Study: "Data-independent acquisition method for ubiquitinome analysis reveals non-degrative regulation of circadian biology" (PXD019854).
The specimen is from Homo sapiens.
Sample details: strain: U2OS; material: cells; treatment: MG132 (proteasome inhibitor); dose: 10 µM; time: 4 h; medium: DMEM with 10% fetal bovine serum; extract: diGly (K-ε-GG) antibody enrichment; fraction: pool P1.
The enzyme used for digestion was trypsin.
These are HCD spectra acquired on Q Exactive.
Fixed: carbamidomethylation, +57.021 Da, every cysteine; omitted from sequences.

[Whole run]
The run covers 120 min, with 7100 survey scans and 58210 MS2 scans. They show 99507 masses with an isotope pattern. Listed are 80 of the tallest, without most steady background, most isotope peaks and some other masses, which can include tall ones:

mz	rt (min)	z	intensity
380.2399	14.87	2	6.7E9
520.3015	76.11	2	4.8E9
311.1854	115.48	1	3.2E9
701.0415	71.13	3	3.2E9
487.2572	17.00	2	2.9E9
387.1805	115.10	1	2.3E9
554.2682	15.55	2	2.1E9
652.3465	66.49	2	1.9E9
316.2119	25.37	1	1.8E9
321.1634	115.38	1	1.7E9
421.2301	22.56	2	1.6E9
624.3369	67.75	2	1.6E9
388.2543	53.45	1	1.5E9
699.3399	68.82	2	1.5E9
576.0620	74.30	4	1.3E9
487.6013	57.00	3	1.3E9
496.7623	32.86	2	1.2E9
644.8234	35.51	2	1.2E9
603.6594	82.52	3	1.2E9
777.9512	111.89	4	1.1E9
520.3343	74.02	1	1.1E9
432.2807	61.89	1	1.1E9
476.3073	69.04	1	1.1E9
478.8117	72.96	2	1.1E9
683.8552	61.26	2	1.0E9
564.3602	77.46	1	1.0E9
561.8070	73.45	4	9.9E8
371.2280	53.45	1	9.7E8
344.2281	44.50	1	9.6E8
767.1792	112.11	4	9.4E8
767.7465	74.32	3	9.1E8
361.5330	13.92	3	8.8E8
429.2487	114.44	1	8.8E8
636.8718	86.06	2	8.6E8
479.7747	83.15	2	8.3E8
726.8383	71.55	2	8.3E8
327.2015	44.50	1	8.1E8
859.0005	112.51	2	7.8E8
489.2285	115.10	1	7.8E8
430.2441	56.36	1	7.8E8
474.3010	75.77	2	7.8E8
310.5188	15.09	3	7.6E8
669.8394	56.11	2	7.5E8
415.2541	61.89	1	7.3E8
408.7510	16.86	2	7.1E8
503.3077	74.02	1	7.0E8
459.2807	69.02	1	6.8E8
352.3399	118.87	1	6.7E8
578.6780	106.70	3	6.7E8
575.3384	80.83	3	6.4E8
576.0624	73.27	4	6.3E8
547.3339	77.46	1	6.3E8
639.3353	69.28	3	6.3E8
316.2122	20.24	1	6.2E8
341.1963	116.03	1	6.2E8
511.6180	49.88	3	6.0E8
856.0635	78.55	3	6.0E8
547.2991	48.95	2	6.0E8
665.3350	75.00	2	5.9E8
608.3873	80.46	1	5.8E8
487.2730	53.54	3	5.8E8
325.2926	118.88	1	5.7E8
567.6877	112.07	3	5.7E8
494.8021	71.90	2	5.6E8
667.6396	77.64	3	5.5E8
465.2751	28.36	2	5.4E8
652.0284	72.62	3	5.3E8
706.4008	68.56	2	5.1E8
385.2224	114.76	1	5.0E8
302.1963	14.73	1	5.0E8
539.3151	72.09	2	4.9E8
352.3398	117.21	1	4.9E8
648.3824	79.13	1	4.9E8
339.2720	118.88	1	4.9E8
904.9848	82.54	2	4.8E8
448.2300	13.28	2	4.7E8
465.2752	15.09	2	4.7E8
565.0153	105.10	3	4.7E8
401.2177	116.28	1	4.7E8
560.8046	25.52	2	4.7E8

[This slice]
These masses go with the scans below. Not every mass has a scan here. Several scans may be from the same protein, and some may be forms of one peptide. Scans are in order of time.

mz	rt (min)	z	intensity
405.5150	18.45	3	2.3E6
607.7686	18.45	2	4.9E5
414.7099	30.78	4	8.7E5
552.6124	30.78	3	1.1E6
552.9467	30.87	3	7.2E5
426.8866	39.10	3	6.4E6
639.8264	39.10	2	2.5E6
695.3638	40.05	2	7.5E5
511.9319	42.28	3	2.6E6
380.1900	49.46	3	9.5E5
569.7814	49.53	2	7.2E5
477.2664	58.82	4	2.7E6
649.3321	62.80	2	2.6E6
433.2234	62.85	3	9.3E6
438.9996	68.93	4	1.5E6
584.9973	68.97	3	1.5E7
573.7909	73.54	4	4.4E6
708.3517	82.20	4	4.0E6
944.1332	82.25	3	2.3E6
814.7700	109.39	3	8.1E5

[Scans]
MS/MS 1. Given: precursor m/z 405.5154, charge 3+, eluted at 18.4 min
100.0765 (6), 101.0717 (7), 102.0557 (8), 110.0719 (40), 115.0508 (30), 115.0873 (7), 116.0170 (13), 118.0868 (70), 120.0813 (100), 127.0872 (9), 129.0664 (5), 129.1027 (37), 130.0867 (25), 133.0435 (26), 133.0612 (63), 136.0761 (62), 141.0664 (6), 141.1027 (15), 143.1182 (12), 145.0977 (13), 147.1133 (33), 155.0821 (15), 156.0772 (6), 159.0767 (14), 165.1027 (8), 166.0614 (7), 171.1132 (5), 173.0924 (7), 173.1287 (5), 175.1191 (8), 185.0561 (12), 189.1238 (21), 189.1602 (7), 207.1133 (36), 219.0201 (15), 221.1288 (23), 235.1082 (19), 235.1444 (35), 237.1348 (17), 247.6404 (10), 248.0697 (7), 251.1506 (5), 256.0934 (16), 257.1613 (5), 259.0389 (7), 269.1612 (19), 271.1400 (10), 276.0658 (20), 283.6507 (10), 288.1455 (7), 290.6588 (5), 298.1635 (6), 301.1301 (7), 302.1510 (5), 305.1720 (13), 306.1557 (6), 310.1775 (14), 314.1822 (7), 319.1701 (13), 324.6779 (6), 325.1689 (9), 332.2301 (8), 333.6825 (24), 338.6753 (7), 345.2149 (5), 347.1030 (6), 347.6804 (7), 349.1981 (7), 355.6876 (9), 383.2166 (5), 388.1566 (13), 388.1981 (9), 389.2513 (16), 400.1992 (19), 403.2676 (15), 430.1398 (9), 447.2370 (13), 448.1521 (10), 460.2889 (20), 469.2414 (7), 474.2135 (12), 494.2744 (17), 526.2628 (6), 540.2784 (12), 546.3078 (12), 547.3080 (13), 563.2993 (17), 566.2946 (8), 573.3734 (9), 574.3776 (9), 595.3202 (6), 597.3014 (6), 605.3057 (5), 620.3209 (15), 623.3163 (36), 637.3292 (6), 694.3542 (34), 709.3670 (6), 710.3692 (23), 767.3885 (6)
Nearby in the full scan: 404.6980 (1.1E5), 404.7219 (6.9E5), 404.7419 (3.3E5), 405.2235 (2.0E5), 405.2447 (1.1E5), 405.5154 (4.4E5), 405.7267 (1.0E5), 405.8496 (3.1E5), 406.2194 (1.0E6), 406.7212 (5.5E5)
Annotated peaks: y1 at 147.1133, y2 at 389.2513, y3 at 460.2889, y4 at 620.3209, y5 at 767.3885, b2 at 276.0658, b3 at 347.1030, b4 at 448.1521, y1-18 at 129.1027, y1-17 at 130.0867, y4-17^2 at 302.1510, b4-18 at 430.1398, a2 at 248.0697, immonium F at 120.0813, immonium C(cam) at 133.0435
Top candidate: DCATFCAK(+114.04)K (99%)
Source protein: Protein CASP (CUX1, Q13948)

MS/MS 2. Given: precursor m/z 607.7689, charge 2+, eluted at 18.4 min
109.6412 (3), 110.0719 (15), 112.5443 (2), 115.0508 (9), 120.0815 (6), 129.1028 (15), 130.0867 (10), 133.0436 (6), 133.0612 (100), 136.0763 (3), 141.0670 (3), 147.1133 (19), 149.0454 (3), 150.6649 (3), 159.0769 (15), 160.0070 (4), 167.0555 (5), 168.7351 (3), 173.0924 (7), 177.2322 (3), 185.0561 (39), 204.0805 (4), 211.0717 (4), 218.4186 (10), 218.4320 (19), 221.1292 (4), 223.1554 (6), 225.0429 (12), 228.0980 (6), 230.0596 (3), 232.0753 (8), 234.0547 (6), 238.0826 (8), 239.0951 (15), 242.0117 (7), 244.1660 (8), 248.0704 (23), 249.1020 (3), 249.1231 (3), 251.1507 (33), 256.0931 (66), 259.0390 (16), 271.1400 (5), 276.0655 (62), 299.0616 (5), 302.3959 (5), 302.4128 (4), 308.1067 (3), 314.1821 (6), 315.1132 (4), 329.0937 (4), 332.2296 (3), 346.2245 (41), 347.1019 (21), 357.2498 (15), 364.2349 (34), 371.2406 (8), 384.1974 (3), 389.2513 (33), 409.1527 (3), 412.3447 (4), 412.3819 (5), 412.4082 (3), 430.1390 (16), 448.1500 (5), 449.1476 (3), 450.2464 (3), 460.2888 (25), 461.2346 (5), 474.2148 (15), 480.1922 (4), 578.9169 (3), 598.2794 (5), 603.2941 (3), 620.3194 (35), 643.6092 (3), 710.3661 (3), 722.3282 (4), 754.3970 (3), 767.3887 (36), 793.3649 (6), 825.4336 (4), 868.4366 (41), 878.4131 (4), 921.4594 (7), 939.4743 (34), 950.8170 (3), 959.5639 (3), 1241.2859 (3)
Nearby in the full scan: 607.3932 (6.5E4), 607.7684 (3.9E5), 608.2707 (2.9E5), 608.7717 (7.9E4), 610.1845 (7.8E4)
The same neutral mass as scan 1, in a different charge state and at about the same time. The peaks in common include that scan's b2, b3, b4, y1, y2, y3, y4 and y5.
Annotated peaks: y1 at 147.1133, y2 at 389.2513, y3 at 460.2888, y4 at 620.3194, y5 at 767.3887, y5^2 at 384.1974, y6 at 868.4366, y7 at 939.4743, b2 at 276.0655, b3 at 347.1019, b4 at 448.1500, y1-18 at 129.1028, y1-17 at 130.0867, y2-18 at 371.2406, y4-17 at 603.2941, y7-18 at 921.4594, y7-18^2 at 461.2346, b3-18 at 329.0937, b4-18 at 430.1390, a2 at 248.0704, int(TFC) at 409.1527, int(CAK(+114.04)) at 474.2148, int(CATF) at 480.1922, immonium F at 120.0815, immonium C(cam) at 133.0436
Top candidate: DCATFCAK(+114.04)K (99%)
Source protein: Protein CASP (CUX1, Q13948)

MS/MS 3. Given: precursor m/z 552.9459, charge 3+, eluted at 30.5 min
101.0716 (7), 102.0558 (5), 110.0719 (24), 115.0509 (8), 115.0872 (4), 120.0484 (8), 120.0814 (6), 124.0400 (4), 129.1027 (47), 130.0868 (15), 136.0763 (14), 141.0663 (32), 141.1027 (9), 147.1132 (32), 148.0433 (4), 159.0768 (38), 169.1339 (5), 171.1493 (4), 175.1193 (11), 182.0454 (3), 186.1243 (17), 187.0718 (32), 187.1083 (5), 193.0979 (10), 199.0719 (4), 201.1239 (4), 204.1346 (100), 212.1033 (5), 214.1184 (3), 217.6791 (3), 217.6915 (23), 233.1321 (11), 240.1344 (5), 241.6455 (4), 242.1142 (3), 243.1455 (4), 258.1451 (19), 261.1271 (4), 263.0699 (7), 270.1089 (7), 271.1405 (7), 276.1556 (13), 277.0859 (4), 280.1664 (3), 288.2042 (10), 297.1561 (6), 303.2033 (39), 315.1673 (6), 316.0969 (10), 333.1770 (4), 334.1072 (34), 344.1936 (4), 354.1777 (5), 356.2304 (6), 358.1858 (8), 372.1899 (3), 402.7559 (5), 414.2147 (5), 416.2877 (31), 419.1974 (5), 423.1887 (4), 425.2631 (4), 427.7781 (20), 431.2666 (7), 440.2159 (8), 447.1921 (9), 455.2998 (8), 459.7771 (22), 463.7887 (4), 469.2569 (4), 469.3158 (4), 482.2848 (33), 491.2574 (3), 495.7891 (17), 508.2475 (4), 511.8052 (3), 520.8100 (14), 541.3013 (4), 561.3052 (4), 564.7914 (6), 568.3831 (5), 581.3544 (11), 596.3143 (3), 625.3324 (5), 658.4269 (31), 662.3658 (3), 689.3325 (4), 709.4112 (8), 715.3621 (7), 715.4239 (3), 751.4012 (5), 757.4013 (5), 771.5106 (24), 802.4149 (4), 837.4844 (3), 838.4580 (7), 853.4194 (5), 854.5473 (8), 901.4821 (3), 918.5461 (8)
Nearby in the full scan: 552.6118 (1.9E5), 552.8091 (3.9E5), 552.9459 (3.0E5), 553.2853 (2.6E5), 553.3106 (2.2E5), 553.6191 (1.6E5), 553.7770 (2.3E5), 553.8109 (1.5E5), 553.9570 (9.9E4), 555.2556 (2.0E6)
Annotated peaks: y1 at 175.1193, y2 at 288.2042, y3 at 425.2631, y4 at 482.2848, y4^2 at 241.6455, y5 at 581.3544, y6 at 709.4112, y7 at 838.4580, b2 at 187.0718, b3 at 334.1072, b4 at 447.1921, y4-17^2 at 233.1321, y9-18^2 at 596.3143, b3-64 at 270.1089, b3-18 at 316.0969, a2 at 159.0768, a4 at 419.1974, immonium Q at 101.0716, immonium E at 102.0558, immonium H at 110.0719
Top candidate: ADM(+15.99)LEK(+114.04)EQVGHIR picked at isotope +1 (99%)
Source protein: Serine/threonine-protein kinase 38 (STK38, Q15208)

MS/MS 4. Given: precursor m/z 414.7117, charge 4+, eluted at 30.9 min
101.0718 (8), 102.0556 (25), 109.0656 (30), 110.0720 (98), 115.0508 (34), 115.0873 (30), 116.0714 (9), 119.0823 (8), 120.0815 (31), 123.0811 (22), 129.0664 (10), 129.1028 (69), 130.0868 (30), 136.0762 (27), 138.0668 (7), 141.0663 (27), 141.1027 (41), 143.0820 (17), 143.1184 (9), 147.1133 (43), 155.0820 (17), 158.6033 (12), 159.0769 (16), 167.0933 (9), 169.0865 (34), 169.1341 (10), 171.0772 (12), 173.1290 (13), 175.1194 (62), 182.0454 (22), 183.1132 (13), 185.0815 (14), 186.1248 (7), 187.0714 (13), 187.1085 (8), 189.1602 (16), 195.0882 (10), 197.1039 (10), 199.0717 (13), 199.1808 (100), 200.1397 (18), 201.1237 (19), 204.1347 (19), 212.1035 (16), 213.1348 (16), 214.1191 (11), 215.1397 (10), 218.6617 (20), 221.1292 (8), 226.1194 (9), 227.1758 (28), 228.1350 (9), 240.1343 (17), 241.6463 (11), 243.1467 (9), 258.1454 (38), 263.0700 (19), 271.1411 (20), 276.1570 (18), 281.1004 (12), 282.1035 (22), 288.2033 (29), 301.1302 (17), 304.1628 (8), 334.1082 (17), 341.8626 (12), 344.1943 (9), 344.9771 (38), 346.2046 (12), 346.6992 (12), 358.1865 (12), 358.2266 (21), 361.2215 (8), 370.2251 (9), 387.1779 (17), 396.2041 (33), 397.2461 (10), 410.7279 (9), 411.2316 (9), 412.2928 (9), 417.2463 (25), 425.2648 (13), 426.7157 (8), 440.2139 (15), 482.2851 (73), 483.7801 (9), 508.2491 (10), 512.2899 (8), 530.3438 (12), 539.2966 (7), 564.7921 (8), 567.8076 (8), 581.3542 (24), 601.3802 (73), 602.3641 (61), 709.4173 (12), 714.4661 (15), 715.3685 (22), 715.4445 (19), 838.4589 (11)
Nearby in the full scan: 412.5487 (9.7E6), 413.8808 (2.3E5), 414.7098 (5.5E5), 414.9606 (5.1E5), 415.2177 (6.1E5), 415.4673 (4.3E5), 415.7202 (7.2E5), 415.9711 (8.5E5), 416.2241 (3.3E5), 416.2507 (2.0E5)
Annotated peaks: y1 at 175.1194, y2 at 288.2033, y3 at 425.2648, y3^2 at 213.1348, y4 at 482.2851, y4^2 at 241.6463, y5 at 581.3542, y6 at 709.4173, y7 at 838.4589, b2 at 187.0714, b3 at 334.1082, y6-17^2 at 346.6992, y7-18^2 at 410.7279, a2 at 159.0769, immonium Q at 101.0718, immonium E at 102.0556, immonium H at 110.0720, y7-18^2 M+1 at 411.2316
Top candidate: ADM(+15.99)LEK(+114.04)EQVGHIR (99%)
Source protein: Serine/threonine-protein kinase 38 (STK38, Q15208)

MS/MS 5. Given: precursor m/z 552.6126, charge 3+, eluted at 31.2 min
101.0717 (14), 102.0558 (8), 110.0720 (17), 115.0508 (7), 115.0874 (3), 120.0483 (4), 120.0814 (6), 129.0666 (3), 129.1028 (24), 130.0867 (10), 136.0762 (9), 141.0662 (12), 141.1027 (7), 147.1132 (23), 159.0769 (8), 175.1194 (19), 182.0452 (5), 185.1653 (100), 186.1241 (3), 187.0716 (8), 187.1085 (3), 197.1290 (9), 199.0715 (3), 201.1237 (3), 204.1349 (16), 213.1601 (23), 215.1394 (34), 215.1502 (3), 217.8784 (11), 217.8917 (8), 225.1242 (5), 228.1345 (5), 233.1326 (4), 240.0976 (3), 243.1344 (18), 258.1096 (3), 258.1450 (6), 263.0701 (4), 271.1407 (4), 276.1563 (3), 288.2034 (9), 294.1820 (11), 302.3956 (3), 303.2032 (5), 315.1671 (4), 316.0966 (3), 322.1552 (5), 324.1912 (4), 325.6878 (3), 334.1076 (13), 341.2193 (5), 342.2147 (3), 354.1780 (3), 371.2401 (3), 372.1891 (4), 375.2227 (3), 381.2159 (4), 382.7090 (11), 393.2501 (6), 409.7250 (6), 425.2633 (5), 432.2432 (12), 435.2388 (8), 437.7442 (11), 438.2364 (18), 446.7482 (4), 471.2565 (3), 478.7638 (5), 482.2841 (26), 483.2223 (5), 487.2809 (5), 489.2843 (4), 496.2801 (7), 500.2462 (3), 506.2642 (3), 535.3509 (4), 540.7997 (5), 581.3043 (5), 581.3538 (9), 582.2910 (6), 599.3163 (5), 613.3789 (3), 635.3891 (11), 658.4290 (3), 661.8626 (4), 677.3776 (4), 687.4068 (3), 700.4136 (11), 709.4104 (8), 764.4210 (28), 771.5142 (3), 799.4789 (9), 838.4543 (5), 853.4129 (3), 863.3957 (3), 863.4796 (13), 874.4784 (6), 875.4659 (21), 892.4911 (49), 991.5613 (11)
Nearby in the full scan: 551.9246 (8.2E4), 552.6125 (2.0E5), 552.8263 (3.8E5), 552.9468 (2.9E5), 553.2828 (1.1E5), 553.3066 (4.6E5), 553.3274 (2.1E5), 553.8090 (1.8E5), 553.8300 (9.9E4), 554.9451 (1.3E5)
The same neutral mass as scan 4, at another charge and at about the same time. The peaks in common include that scan's b3, y1, y2, y3, y4, y5, y6 and y7.
Annotated peaks: y1 at 175.1194, y2 at 288.2034, y3 at 425.2633, y4 at 482.2841, y5 at 581.3538, y6 at 709.4104, y7 at 838.4543, y8^2 at 540.7997, y10^2 at 661.8626, b2 at 187.0716, b3 at 334.1076, y4-17^2 at 233.1326, b3-18 at 316.0966, a2 at 159.0769, immonium Q at 101.0717, immonium E at 102.0558, immonium H at 110.0720
Top candidate: ADM(+15.99)LEK(+114.04)EQVGHIR (99%)
Source protein: Serine/threonine-protein kinase 38 (STK38, Q15208)

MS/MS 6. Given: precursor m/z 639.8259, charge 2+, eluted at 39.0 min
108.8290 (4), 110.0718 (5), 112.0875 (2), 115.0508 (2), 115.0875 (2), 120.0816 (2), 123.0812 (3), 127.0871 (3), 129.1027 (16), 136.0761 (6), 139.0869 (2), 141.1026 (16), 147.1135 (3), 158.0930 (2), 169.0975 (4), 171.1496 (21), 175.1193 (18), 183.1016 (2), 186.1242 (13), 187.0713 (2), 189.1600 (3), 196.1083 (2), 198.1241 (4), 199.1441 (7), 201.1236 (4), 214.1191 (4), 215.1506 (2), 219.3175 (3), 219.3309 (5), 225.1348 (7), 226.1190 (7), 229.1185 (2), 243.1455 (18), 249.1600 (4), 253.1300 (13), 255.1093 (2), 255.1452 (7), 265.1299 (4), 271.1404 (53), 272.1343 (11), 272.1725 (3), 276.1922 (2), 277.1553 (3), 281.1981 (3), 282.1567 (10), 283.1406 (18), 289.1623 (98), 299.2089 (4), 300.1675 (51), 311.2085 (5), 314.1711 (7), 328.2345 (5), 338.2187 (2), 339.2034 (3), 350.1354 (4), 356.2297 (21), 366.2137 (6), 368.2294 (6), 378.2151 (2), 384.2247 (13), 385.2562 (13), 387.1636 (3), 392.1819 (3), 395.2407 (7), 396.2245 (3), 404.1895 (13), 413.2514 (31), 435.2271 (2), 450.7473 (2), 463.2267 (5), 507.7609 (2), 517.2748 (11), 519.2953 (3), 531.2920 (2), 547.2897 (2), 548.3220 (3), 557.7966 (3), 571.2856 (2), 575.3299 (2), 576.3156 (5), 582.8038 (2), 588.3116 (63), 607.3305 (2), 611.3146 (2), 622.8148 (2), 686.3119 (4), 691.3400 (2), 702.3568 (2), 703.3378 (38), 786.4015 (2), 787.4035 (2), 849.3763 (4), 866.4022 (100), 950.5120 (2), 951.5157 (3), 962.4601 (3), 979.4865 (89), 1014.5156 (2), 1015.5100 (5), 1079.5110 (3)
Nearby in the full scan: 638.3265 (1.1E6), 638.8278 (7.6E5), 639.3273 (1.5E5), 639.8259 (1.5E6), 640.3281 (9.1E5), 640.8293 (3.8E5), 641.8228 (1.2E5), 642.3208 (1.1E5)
Annotated peaks: y1 at 175.1193, y2 at 289.1623, y3 at 404.1895, y4 at 517.2748, y5 at 588.3116, y6 at 703.3378, y7 at 866.4022, y8 at 979.4865, y9^2 at 611.3146, b2 at 300.1675, b3 at 413.2514, b4 at 576.3156, b5 at 691.3400, y1-17 at 158.0930, y2-17 at 272.1343, y3-17 at 387.1636, y5-17 at 571.2856, y6-17 at 686.3119, y7-17 at 849.3763, y8-17 at 962.4601, b2-18 at 282.1567, b2-17 at 283.1406, b3-18 at 395.2407, b3-17 at 396.2245, a2 at 272.1725, a3 at 385.2562, a4 at 548.3220, int(DA) at 187.0713, int(LD-28) at 201.1236, int(LD) at 229.1185, int(IY-28) at 249.1600, int(IY) at 277.1553, int(K(+114.04)I-28) at 328.2345, int(YDA) at 350.1354, int(K(+114.04)I) at 356.2297, int(IYD) at 392.1819, int(K(+114.04)IY) at 519.2953, immonium R-17 at 112.0875, immonium Y at 136.0761
Top candidate: GK(+114.04)IYDALDNR (99%)
Source protein: Cell division cycle protein 16 homolog (CDC16, Q13042)

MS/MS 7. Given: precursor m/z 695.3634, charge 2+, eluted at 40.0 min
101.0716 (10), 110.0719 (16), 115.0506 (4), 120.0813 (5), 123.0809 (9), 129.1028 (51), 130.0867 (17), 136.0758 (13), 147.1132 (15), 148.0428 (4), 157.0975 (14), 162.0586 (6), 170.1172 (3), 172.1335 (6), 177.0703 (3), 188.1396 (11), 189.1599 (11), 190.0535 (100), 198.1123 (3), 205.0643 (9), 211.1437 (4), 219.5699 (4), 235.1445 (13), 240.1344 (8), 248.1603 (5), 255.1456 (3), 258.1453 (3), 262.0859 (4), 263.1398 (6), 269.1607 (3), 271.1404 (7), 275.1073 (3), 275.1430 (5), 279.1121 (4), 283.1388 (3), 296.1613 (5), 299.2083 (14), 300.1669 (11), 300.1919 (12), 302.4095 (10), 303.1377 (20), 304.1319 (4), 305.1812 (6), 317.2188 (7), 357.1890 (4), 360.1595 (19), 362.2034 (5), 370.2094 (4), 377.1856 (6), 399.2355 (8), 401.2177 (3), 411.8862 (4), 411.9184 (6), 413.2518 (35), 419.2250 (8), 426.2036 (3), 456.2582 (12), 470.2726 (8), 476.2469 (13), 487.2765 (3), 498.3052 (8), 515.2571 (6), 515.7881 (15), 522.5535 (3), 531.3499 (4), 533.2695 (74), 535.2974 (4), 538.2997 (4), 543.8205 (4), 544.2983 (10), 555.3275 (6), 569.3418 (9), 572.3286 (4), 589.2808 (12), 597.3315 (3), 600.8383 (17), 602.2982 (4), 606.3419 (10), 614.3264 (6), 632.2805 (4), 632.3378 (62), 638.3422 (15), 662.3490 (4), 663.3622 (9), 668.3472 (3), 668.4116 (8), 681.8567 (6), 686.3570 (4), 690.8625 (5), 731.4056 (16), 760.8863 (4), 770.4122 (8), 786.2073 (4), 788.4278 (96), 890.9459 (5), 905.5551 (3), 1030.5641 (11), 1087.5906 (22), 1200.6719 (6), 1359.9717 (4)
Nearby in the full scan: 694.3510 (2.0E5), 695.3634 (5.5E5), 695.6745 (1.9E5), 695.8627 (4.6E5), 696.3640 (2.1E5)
Annotated peaks: y1 at 147.1132, y2 at 248.1603, y3 at 305.1812, y4 at 362.2034, y5 at 419.2250, y6 at 476.2469, y7 at 533.2695, y8 at 632.3378, y9 at 731.4056, y10 at 788.4278, y11 at 1030.5641, y11^2 at 515.7881, y12 at 1087.5906, y12^2 at 544.2983, y13 at 1200.6719, y13^2 at 600.8383, b1 at 190.0535, b2 at 303.1377, b3 at 360.1595, b4 at 602.2982, y1-18 at 129.1028, y1-17 at 130.0867, y5-18 at 401.2177, y7-18 at 515.2571, y8-18 at 614.3264, y10-18 at 770.4122, y12-18^2 at 535.2974, b3-64 at 296.1613, b4-64 at 538.2997, a1 at 162.0586, a2 at 275.1430, precursor-64^2 at 663.3622, precursor-18^2 at 686.3570, int(GG) at 115.0506, int(GV) at 157.0975, int(VGGG) at 271.1404, int(GK(+114.04)) at 300.1669, int(GK(+114.04)G) at 357.1890, int(K(+114.04)GV) at 399.2355, int(LGK(+114.04)) at 413.2518, int(GK(+114.04)GV) at 456.2582, int(LGK(+114.04)G) at 470.2726, int(K(+114.04)GVV) at 498.3052
Top candidate: (+42.01)-M(+15.99)LGK(+114.04)GVVGGGGGTK (99%)
Source protein: Myotubularin-related protein 12 (MTMR12, Q9C0I1)

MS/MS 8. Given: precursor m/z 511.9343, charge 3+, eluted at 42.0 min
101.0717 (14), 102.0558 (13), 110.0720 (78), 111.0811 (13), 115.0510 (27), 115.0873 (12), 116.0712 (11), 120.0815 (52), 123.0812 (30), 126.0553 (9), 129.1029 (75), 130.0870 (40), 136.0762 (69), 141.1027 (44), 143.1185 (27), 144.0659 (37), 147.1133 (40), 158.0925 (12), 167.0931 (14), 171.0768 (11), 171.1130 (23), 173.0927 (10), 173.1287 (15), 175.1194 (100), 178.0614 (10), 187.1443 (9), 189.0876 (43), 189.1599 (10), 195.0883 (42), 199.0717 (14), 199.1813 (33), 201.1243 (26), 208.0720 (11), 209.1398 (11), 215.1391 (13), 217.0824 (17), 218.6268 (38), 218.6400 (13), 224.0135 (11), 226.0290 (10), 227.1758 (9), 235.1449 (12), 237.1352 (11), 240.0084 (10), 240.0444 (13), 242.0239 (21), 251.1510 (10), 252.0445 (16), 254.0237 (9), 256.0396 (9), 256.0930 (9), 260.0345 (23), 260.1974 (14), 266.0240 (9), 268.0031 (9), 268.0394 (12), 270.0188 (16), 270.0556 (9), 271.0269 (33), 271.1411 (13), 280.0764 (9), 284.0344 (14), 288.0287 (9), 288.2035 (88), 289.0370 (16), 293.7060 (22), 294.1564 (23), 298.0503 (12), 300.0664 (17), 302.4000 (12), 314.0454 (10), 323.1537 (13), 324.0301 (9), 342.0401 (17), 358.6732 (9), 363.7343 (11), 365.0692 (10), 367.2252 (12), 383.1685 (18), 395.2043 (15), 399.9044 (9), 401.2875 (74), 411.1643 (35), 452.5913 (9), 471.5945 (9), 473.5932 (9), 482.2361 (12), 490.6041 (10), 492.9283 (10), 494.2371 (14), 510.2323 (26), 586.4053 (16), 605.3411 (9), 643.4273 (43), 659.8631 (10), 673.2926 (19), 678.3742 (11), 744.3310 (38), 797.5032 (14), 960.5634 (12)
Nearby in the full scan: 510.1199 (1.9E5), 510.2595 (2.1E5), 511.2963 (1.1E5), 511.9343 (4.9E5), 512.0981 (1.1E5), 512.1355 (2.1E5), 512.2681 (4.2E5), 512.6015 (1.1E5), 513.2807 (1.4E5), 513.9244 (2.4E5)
Annotated peaks: y1 at 175.1194, y2 at 288.2035, y3 at 401.2875, y4 at 643.4273, y11^3 at 473.5932, b2 at 217.0824, b4 at 411.1643, b5 at 510.2323, b6 at 673.2926, b7 at 744.3310, y1-17 at 158.0925, y6-64 at 797.5032, y7-64 at 960.5634, b2-18 at 199.0717, b3-18 at 256.0930, a2 at 189.0876, a4 at 383.1685, a5 at 482.2361, precursor-64^3 at 490.6041, int(GHV) at 294.1564, int(TGHV) at 395.2043, immonium H at 110.0720, immonium Y at 136.0762
Top candidate: DTGHVYAM(+15.99)K(+114.04)ILR (99%)
Source protein: Serine/threonine-protein kinase 38 (STK38, Q15208)

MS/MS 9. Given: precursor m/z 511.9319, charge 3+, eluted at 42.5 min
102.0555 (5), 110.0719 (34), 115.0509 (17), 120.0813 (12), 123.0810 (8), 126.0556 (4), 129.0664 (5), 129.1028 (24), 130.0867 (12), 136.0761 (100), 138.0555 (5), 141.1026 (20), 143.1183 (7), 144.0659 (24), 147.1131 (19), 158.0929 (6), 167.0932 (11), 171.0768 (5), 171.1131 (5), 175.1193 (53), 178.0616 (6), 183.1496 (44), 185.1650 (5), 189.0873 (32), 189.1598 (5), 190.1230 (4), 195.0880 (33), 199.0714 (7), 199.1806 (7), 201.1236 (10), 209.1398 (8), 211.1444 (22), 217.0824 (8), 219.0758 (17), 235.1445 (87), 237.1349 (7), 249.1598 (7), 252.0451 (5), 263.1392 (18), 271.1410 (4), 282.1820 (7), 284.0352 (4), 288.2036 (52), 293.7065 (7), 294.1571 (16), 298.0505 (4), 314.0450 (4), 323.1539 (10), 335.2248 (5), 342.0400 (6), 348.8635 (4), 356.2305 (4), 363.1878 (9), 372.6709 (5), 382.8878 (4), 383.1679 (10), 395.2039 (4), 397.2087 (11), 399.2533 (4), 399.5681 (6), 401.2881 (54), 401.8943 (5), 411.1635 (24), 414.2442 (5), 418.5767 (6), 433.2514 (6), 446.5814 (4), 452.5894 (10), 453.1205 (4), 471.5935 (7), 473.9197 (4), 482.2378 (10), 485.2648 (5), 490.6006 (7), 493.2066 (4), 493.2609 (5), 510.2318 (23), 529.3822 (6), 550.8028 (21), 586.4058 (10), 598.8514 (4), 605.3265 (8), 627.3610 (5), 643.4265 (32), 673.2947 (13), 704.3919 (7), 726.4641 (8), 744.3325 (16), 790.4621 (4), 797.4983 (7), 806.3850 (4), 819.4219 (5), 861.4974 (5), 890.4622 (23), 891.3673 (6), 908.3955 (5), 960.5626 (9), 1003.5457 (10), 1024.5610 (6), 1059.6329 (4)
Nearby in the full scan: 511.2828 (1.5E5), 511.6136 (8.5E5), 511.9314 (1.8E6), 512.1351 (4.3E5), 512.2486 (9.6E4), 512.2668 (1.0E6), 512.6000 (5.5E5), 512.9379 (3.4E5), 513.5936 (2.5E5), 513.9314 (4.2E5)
The same precursor as scan 8. Recurring here: that scan's b4, b5, b6, b7, y1, y2, y3 and y4.
Annotated peaks: y1 at 175.1193, y2 at 288.2036, y3 at 401.2881, y4 at 643.4265, y5 at 790.4621, y6 at 861.4974, y7 at 1024.5610, b2 at 217.0824, b4 at 411.1635, b5 at 510.2318, b6 at 673.2947, b7 at 744.3325, b7^2 at 372.6709, b8 at 891.3673, y1-17 at 158.0929, y5-64 at 726.4641, y6-64 at 797.4983, y7-64 at 960.5626, y8-64 at 1059.6329, b2-18 at 199.0714, a2 at 189.0873, a4 at 383.1679, a5 at 482.2378, precursor-64^3 at 490.6006, int(GHV) at 294.1571, int(TGHV) at 395.2039, immonium H at 110.0719, immonium Y at 136.0761
Top candidate: DTGHVYAM(+15.99)K(+114.04)ILR (99%)
Source protein: Serine/threonine-protein kinase 38 (STK38, Q15208)

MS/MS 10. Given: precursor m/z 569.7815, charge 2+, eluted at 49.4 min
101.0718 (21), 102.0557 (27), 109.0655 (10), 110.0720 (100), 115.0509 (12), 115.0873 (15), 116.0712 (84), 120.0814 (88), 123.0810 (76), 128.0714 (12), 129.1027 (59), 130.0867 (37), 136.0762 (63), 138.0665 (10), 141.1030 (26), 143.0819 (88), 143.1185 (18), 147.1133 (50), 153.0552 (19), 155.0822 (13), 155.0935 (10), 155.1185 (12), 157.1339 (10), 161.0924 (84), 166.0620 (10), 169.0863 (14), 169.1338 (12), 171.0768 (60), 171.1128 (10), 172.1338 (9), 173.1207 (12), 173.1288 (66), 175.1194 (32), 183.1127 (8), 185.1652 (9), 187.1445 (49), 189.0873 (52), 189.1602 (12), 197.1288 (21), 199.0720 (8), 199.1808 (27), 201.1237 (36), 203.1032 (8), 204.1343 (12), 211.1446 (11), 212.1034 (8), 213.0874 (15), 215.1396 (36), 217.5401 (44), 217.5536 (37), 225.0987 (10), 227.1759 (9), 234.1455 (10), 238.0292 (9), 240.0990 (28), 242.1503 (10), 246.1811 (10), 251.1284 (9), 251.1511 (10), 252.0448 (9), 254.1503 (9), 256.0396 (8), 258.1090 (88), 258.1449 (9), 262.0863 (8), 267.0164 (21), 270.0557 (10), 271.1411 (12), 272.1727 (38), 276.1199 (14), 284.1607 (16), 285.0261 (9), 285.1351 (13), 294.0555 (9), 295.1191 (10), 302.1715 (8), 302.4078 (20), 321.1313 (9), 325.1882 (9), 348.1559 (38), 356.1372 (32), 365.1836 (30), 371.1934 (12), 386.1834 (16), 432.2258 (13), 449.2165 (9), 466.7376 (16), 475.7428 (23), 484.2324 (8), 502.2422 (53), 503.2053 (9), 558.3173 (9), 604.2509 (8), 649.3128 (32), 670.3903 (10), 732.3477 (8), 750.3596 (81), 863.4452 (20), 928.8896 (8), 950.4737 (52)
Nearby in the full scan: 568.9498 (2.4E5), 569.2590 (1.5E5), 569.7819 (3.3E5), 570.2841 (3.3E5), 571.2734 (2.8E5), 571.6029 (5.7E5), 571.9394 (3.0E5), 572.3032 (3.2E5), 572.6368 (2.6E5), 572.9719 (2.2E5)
Annotated peaks: y1 at 147.1133, y2 at 365.1836, y3 at 502.2422, y4 at 649.3128, y5 at 750.3596, y6 at 863.4452, y6^2 at 432.2258, y7 at 950.4737, y7^2 at 475.7428, b2 at 189.0873, b3 at 276.1199, y1-18 at 129.1027, y1-17 at 130.0867, y2-17 at 348.1559, y3-18 at 484.2324, y5-18 at 732.3477, y7-18^2 at 466.7376, b2-18 at 171.0768, b3-18 at 258.1090, b4-18 at 371.1934, a2 at 161.0924, int(TSL-18) at 284.1607, int(TSL) at 302.1715, int(TFH) at 386.1834, int(FHW(+31.99)) at 503.2053, int(TFHW(+31.99)) at 604.2509, immonium H at 110.0720, immonium F at 120.0814
Top candidate: STSLTFHW(+31.99)K (90%)
Source protein: Sentrin-specific protease 3 (SENP3, Q9H4L4)

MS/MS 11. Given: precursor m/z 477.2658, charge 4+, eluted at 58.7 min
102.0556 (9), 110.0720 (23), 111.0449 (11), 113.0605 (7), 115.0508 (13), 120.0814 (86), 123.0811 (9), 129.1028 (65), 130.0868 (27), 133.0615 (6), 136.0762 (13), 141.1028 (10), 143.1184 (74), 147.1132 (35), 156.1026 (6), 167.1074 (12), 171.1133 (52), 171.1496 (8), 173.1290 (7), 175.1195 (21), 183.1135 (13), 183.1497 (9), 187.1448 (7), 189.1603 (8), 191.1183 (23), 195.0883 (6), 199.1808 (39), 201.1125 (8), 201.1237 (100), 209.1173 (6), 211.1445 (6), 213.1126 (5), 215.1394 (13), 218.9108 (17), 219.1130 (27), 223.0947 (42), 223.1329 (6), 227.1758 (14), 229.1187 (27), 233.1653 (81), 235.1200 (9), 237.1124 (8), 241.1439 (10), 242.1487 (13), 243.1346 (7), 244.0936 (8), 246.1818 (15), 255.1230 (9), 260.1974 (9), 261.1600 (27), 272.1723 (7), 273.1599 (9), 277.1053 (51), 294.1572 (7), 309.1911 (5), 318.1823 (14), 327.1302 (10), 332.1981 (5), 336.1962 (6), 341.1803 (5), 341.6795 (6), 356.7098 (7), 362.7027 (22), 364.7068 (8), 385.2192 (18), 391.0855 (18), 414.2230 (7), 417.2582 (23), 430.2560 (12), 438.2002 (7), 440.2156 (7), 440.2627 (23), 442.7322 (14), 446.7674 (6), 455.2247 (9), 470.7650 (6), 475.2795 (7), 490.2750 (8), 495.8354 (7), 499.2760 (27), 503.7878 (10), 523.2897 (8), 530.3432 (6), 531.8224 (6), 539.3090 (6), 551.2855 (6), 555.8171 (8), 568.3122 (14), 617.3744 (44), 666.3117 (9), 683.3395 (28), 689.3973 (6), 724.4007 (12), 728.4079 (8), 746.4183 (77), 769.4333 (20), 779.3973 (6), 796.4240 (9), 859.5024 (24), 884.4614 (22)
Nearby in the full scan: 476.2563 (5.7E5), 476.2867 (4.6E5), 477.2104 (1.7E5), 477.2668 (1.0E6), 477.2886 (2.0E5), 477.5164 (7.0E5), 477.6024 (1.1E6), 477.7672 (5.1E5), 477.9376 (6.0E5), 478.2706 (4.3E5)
Annotated peaks: y1 at 147.1132, y2 at 246.1818, y4 at 440.2627, y6 at 769.4333, y6^2 at 385.2192, y7 at 884.4614, y7^2 at 442.7322, y8^2 at 499.2760, y9^2 at 555.8171, b2 at 229.1187, b6 at 683.3395, b7 at 796.4240, y1-18 at 129.1028, y1-17 at 130.0868, y8-18^2 at 490.2750, b5-18 at 551.2855, b6-17 at 666.3117, b7-17 at 779.3973, a2 at 201.1237, int(GHV) at 294.1572, int(PDN) at 327.1302, int(KPD) at 341.1803, int(PDNL) at 440.2156, int(KPDN) at 455.2247, immonium H at 110.0720
Top candidate: DIKPDNLLLDSK(+114.04)GHVK (99%)
Source protein: Serine/threonine-protein kinase 38 (STK38, Q15208)

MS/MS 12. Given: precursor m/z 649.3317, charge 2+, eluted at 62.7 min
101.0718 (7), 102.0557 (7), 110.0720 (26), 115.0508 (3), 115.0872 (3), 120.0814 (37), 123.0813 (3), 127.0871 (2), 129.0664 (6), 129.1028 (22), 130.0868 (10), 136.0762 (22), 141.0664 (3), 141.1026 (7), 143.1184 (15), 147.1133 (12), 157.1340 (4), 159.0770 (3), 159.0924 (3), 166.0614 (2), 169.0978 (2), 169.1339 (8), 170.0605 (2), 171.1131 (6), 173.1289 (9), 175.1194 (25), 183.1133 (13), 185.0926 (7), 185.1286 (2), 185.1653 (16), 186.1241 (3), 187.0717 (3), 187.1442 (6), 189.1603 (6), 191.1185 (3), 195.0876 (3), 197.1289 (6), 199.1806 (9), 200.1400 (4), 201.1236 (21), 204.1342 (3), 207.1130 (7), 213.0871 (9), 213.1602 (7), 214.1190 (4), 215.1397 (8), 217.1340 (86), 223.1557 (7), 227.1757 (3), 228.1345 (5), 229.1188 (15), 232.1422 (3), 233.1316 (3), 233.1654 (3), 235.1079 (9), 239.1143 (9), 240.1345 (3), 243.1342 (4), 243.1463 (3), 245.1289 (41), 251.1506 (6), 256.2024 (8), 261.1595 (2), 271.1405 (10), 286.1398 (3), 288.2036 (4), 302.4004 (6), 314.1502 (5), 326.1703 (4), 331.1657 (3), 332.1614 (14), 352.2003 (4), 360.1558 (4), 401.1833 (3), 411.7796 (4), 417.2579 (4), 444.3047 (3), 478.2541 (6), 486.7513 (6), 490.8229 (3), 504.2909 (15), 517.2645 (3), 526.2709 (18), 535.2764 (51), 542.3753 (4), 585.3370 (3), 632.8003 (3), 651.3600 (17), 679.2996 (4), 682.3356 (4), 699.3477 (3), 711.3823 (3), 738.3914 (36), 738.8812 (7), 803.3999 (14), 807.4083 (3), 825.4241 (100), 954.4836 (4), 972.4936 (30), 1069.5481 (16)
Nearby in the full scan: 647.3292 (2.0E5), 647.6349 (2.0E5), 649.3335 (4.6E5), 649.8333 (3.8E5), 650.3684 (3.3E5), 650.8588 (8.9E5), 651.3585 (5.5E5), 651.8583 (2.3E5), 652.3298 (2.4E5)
Annotated peaks: y1 at 175.1194, y2 at 417.2579, y3 at 504.2909, y4 at 651.3600, y5 at 738.3914, y6 at 825.4241, y7 at 972.4936, y7^2 at 486.7513, y8 at 1069.5481, y8^2 at 535.2764, b2 at 229.1188, b3 at 326.1703, y6-18 at 807.4083, y7-18 at 954.4836, y8-18^2 at 526.2709, a2 at 201.1236, int(PFS-18) at 314.1502, int(PFS) at 332.1614, int(DPF) at 360.1558, immonium F at 120.0814
Top candidate: LDPFSSFSK(+114.04)R (99%)
Source protein: Protein CASP (CUX1, Q13948)

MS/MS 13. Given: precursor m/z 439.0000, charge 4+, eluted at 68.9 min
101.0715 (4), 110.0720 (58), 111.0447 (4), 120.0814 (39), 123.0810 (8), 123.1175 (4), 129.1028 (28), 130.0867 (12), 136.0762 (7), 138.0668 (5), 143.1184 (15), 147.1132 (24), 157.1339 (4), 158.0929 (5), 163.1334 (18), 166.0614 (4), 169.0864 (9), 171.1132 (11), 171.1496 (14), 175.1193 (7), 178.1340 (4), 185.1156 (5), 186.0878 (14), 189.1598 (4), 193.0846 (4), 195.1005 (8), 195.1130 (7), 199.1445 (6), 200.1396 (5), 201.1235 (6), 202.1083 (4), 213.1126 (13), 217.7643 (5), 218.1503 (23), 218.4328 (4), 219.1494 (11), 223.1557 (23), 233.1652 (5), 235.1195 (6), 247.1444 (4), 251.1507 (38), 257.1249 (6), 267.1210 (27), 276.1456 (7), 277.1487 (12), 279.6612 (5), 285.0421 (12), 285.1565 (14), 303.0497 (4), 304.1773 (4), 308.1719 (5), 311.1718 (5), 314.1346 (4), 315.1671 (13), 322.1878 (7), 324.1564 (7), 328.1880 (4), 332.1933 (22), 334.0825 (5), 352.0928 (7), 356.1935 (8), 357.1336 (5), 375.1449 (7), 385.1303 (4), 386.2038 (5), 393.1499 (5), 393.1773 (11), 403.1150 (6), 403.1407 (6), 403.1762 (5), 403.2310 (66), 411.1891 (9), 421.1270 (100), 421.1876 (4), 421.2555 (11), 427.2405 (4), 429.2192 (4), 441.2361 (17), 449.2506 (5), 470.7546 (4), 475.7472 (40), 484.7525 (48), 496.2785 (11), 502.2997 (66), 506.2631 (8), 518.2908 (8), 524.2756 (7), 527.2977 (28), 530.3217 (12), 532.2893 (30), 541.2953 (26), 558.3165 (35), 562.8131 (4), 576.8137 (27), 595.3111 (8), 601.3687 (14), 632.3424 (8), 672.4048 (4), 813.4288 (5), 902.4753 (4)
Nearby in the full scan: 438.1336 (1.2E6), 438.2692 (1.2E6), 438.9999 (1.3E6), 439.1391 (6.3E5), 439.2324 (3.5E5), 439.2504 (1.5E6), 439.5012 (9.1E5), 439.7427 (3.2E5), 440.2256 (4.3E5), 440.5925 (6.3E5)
Annotated peaks: y1 at 147.1132, y2 at 218.1503, y3 at 332.1933, y4 at 403.2310, y5 at 502.2997, y6 at 601.3687, y7 at 672.4048, b2 at 251.1507, b3 at 322.1878, b4 at 421.2555, b5 at 558.3165, b5^2 at 279.6612, b6^2 at 328.1880, b8^2 at 441.2361, b9^2 at 484.7525, b10^2 at 541.2953, b11^2 at 576.8137, y1-18 at 129.1028, y1-17 at 130.0867, y2-18 at 200.1396, y2-17 at 201.1235, y3-17 at 315.1671, y4-17 at 386.2038, b3-18 at 304.1773, b9-18^2 at 475.7472, b10-18^2 at 532.2893, a2 at 223.1557, a5 at 530.3217, int(AV-28) at 143.1184, int(AN-28) at 158.0929, int(AV) at 171.1132, int(VV-28) at 171.1496, int(AN) at 186.0878, int(PP) at 195.1130, int(VV) at 199.1445, int(HP) at 235.1195, int(ANA) at 257.1249, int(VAN) at 285.1565, int(AVH) at 308.1719, int(PES) at 314.1346, int(PPE) at 324.1564, int(VANA) at 356.1935, int(PPES) at 411.1891, int(PPESL) at 524.2756, int(PPESLA) at 595.3111, immonium H at 110.0720
Top candidate: HLAVHPPESLAVVANAK (99%)
Source protein: Rho guanine nucleotide exchange factor 10 (ARHGEF10, O15013)

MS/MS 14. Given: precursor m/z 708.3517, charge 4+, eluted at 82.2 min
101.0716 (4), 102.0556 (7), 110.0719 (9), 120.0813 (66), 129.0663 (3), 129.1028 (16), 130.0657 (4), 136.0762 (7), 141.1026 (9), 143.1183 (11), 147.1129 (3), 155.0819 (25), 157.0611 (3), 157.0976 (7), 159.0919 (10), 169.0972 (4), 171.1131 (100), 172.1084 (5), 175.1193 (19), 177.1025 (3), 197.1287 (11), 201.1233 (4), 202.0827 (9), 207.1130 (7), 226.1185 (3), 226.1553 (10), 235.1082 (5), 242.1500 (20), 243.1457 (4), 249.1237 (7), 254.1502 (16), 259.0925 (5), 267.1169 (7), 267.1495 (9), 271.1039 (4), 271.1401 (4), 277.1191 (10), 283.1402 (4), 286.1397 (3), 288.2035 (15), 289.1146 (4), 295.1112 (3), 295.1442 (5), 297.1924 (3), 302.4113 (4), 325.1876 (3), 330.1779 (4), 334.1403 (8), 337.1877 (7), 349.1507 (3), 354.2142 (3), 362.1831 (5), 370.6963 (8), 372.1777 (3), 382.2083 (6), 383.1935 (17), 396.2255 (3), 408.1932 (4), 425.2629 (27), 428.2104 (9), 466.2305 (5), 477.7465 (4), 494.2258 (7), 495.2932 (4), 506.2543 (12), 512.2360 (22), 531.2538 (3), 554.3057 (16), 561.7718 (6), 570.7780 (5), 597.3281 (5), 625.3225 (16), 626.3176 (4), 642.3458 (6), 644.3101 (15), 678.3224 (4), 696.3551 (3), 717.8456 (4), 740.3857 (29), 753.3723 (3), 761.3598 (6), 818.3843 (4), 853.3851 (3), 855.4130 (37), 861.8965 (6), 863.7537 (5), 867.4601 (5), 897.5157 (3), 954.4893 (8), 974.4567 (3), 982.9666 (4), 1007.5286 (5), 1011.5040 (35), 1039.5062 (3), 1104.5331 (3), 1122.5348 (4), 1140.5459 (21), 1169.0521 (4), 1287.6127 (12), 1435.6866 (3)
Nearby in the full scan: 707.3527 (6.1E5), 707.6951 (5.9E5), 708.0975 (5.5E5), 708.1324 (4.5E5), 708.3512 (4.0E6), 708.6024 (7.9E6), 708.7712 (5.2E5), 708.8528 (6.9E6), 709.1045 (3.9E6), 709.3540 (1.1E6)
Annotated peaks: y1 at 175.1193, y2 at 288.2035, y3 at 425.2629, y4 at 554.3057, y5 at 740.3857, y5^2 at 370.6963, y6 at 855.4130, y6^2 at 428.2104, y7 at 954.4893, y7^2 at 477.7465, y8 at 1011.5040, y8^2 at 506.2543, y9 at 1140.5459, y9^2 at 570.7780, y10 at 1287.6127, y10^2 at 644.3101, y11^2 at 717.8456, y12^2 at 761.3598, y13^2 at 818.3843, y14^2 at 861.8965, y15^2 at 982.9666, y16^2 at 1039.5062, y21^3 at 863.7537, b2 at 171.1131, b3 at 242.1500, b5 at 396.2255, b6 at 495.2932, b8 at 753.3723, y5-17^2 at 362.1831, y9-18 at 1122.5348, y9-18^2 at 561.7718, y14-17^2 at 853.3851, y15-17^2 at 974.4567, a2 at 143.1183, int(GA-28) at 101.0716, int(GA) at 129.0663, int(GV-28) at 129.1028, int(AP-28) at 141.1026, int(PG) at 155.0819, int(GV) at 157.0976, int(AP) at 169.0972, int(SN) at 202.0827, int(SF-28) at 207.1130, int(GAP) at 226.1185, int(SF) at 235.1082, int(FE-28) at 249.1237, int(PGV) at 254.1502, int(EE) at 259.0925, int(FF-28) at 267.1495, int(SNS-18) at 271.1039, int(FE) at 277.1191, int(GAPG) at 283.1402, int(GVE) at 286.1397, int(SNS) at 289.1146, int(FF) at 295.1442, int(APGV) at 325.1876, int(K(+114.04)S) at 330.1779, int(FEG) at 334.1403, int(NSF) at 349.1507, int(EEI) at 372.1777, int(PGVE) at 383.1935, int(PGVEE) at 512.2360, int(K(+114.04)SNS) at 531.2538, int(PGVEEI) at 625.3225, immonium E at 102.0556, immonium H at 110.0719, immonium F at 120.0813, immonium W at 159.0919
Top candidate: IGAPGVEEIK(+114.04)SNSFFEGVDWEHIR (99%)
Source protein: Serine/threonine-protein kinase 38 (STK38, Q15208)

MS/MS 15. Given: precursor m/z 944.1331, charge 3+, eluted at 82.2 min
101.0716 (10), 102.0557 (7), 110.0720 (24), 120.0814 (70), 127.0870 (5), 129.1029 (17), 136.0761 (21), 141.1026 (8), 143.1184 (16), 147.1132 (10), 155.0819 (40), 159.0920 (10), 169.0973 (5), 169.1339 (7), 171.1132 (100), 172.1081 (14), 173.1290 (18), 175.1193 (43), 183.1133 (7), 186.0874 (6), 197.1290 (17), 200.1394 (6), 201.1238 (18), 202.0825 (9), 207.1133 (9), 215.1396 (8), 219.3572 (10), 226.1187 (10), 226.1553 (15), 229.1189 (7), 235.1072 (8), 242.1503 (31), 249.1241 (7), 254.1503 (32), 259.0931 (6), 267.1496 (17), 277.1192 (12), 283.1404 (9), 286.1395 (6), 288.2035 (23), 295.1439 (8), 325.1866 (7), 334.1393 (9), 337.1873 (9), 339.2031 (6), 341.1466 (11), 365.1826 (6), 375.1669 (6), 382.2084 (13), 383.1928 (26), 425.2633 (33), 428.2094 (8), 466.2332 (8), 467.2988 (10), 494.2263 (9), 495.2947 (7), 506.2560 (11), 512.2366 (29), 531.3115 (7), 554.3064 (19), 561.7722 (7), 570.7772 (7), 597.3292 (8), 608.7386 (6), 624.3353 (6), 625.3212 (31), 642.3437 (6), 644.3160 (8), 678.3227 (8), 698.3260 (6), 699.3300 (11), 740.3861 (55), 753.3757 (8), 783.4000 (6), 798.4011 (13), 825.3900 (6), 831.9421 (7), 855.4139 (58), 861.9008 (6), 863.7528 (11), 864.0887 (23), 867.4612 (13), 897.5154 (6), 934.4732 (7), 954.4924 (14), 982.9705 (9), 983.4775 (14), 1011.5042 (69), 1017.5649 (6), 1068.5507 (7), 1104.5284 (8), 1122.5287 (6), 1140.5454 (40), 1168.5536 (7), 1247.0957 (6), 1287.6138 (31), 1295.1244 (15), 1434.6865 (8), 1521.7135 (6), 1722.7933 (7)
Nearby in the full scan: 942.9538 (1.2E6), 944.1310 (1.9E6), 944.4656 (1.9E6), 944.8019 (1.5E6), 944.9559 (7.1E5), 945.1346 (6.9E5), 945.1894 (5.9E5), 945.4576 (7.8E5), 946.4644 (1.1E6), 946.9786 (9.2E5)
Same neutral mass as scan 14, at another charge and at about the same time. Shared peaks include scan 14's y8^2, y9, y9^2, y10, y10^2, y14^2, y15^2 and y21^3.
Annotated peaks: y1 at 175.1193, y2 at 288.2035, y3 at 425.2633, y4 at 554.3064, y5 at 740.3861, y6 at 855.4139, y6^2 at 428.2094, y8 at 1011.5042, y8^2 at 506.2560, y9 at 1140.5454, y9^2 at 570.7772, y10 at 1287.6138, y10^2 at 644.3160, y11 at 1434.6865, y12 at 1521.7135, y14 at 1722.7933, y14^2 at 861.9008, y15^2 at 982.9705, y18^2 at 1168.5536, y21^2 at 1295.1244, y21^3 at 863.7528, b2 at 171.1132, b3 at 242.1503, b4 at 339.2031, b6 at 495.2947, b7 at 624.3353, b8 at 753.3757, y9-18 at 1122.5287, y9-18^2 at 561.7722, a2 at 143.1184, a6 at 467.2988, int(PG-28) at 127.0870, int(AP-28) at 141.1026, int(PG) at 155.0819, int(AP) at 169.0973, int(VE-28) at 201.1238, int(SN) at 202.0825, int(SF-28) at 207.1133, int(GAP) at 226.1187, int(VE) at 229.1189, int(SF) at 235.1072, int(FE-28) at 249.1241, int(PGV) at 254.1503, int(EE) at 259.0931, int(FF-28) at 267.1496, int(FE) at 277.1192, int(GAPG) at 283.1404, int(GVE) at 286.1395, int(FF) at 295.1439, int(APGV) at 325.1866, int(FEG) at 334.1393, int(PGVE) at 383.1928, int(PGVEE) at 512.2366, int(PGVEEI) at 625.3212, immonium E at 102.0557, immonium H at 110.0720, immonium F at 120.0814, immonium W at 159.0920, y21^3 M+1 at 864.0887, y15^2 M+1 at 983.4775
Top candidate: IGAPGVEEIK(+114.04)SNSFFEGVDWEHIR (99%)
Source protein: Serine/threonine-protein kinase 38 (STK38, Q15208)

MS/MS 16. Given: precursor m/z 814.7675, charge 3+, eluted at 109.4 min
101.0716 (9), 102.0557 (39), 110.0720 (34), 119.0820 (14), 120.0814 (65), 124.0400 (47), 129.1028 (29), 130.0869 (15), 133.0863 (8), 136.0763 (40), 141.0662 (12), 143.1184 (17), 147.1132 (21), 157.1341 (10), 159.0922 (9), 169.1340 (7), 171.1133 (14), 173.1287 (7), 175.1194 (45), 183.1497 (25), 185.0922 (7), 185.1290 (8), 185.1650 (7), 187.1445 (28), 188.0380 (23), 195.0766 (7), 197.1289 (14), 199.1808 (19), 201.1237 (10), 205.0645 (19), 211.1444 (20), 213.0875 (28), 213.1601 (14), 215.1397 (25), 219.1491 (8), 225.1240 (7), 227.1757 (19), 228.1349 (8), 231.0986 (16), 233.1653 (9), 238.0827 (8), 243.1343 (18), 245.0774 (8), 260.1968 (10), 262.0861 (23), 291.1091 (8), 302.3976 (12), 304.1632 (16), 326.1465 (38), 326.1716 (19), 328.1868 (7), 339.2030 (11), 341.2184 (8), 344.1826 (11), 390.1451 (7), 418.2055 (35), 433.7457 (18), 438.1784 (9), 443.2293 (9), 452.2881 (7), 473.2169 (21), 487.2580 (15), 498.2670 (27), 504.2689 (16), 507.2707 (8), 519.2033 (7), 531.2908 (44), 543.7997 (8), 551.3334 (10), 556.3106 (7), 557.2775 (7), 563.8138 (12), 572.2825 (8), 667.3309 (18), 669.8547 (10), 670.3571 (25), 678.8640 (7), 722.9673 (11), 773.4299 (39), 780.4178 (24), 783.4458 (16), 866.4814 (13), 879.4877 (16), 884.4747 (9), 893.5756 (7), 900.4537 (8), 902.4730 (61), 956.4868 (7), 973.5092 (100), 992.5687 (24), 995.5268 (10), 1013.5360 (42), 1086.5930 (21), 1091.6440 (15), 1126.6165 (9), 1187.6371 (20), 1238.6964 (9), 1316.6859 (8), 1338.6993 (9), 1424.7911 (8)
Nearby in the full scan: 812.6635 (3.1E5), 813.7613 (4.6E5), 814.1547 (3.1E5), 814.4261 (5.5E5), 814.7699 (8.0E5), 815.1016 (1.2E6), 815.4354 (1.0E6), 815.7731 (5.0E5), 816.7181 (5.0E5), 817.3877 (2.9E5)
Annotated peaks: y1 at 175.1194, y2 at 304.1632, y3 at 418.2055, y4 at 531.2908, y5 at 773.4299, y6 at 902.4730, y7 at 973.5092, y7^2 at 487.2580, y8 at 1086.5930, y8^2 at 543.7997, y9 at 1187.6371, y10 at 1316.6859, b2 at 211.1444, b4 at 452.2881, b6 at 670.3571, b7 at 783.4458, b9 at 1013.5360, b10 at 1126.6165, y6-17^2 at 443.2293, y7-17 at 956.4868, b8-18 at 866.4814, b9-18 at 995.5268, b12-18 at 1338.6993, a2 at 183.1497, int(LTE-18) at 326.1716, int(PLQ) at 339.2030, int(LTE) at 344.1826, int(LAEK(+114.04)) at 556.3106, int(PLQM(+15.99)A) at 557.2775, immonium Q at 101.0716, immonium E at 102.0557
Top candidate: LPLQM(+15.99)ALTELETLAEK(+114.04)LNER (99%)
Source protein: Rho guanine nucleotide exchange factor 10 (ARHGEF10, O15013)
Likely also present: GM(+15.99)GGAFVLVLYDEIK [z=2] - y1 at 147.1132, b2 at 205.0645, y2 at 260.1968, b3 at 262.0861, b5 at 390.1451, y4 at 504.2689, y5 at 667.3309, y6 at 780.4178, y7 at 879.4877, y8 at 992.5687, y9 at 1091.6440

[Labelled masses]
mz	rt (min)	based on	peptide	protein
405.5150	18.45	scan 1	DCATFCAK(+114.04)K	CUX1
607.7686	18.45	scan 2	DCATFCAK(+114.04)K	CUX1
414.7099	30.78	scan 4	ADM(+15.99)LEK(+114.04)EQVGHIR	STK38
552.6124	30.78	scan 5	ADM(+15.99)LEK(+114.04)EQVGHIR	STK38
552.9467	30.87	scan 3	ADM(+15.99)LEK(+114.04)EQVGHIR picked at isotope +1	STK38
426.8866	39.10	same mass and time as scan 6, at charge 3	GK(+114.04)IYDALDNR	CDC16
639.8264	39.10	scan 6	GK(+114.04)IYDALDNR	CDC16
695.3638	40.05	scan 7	(+42.01)-M(+15.99)LGK(+114.04)GVVGGGGGTK	MTMR12
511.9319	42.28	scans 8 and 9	DTGHVYAM(+15.99)K(+114.04)ILR	STK38
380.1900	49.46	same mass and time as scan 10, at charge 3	STSLTFHW(+31.99)K	SENP3
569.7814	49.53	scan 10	STSLTFHW(+31.99)K	SENP3
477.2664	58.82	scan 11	DIKPDNLLLDSK(+114.04)GHVK	STK38
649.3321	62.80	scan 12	LDPFSSFSK(+114.04)R	CUX1
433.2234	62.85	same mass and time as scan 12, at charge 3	LDPFSSFSK(+114.04)R	CUX1
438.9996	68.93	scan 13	HLAVHPPESLAVVANAK	ARHGEF10
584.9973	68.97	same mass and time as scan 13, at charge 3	HLAVHPPESLAVVANAK	ARHGEF10
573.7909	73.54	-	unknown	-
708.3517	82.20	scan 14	IGAPGVEEIK(+114.04)SNSFFEGVDWEHIR	STK38
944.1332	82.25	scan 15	IGAPGVEEIK(+114.04)SNSFFEGVDWEHIR	STK38
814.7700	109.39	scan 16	LPLQM(+15.99)ALTELETLAEK(+114.04)LNER	ARHGEF10

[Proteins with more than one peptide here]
- Scans 1, 2 and 12: 2 peptides of Protein CASP (CUX1, Q13948). These scans cover residues 579-588 and 648-656 of its 678 residues.
- Scans 3, 4, 5, 8, 9, 11, 14 and 15: 4 peptides of Serine/threonine-protein kinase 38 (STK38, Q15208). These scans cover residues 110-121, 123-135, 212-227 and 368-391 of its 465 residues.
- Scans 13 and 16: 2 peptides of Rho guanine nucleotide exchange factor 10 (ARHGEF10, O15013). These scans cover residues 589-608 and 722-738 of its 1369 residues.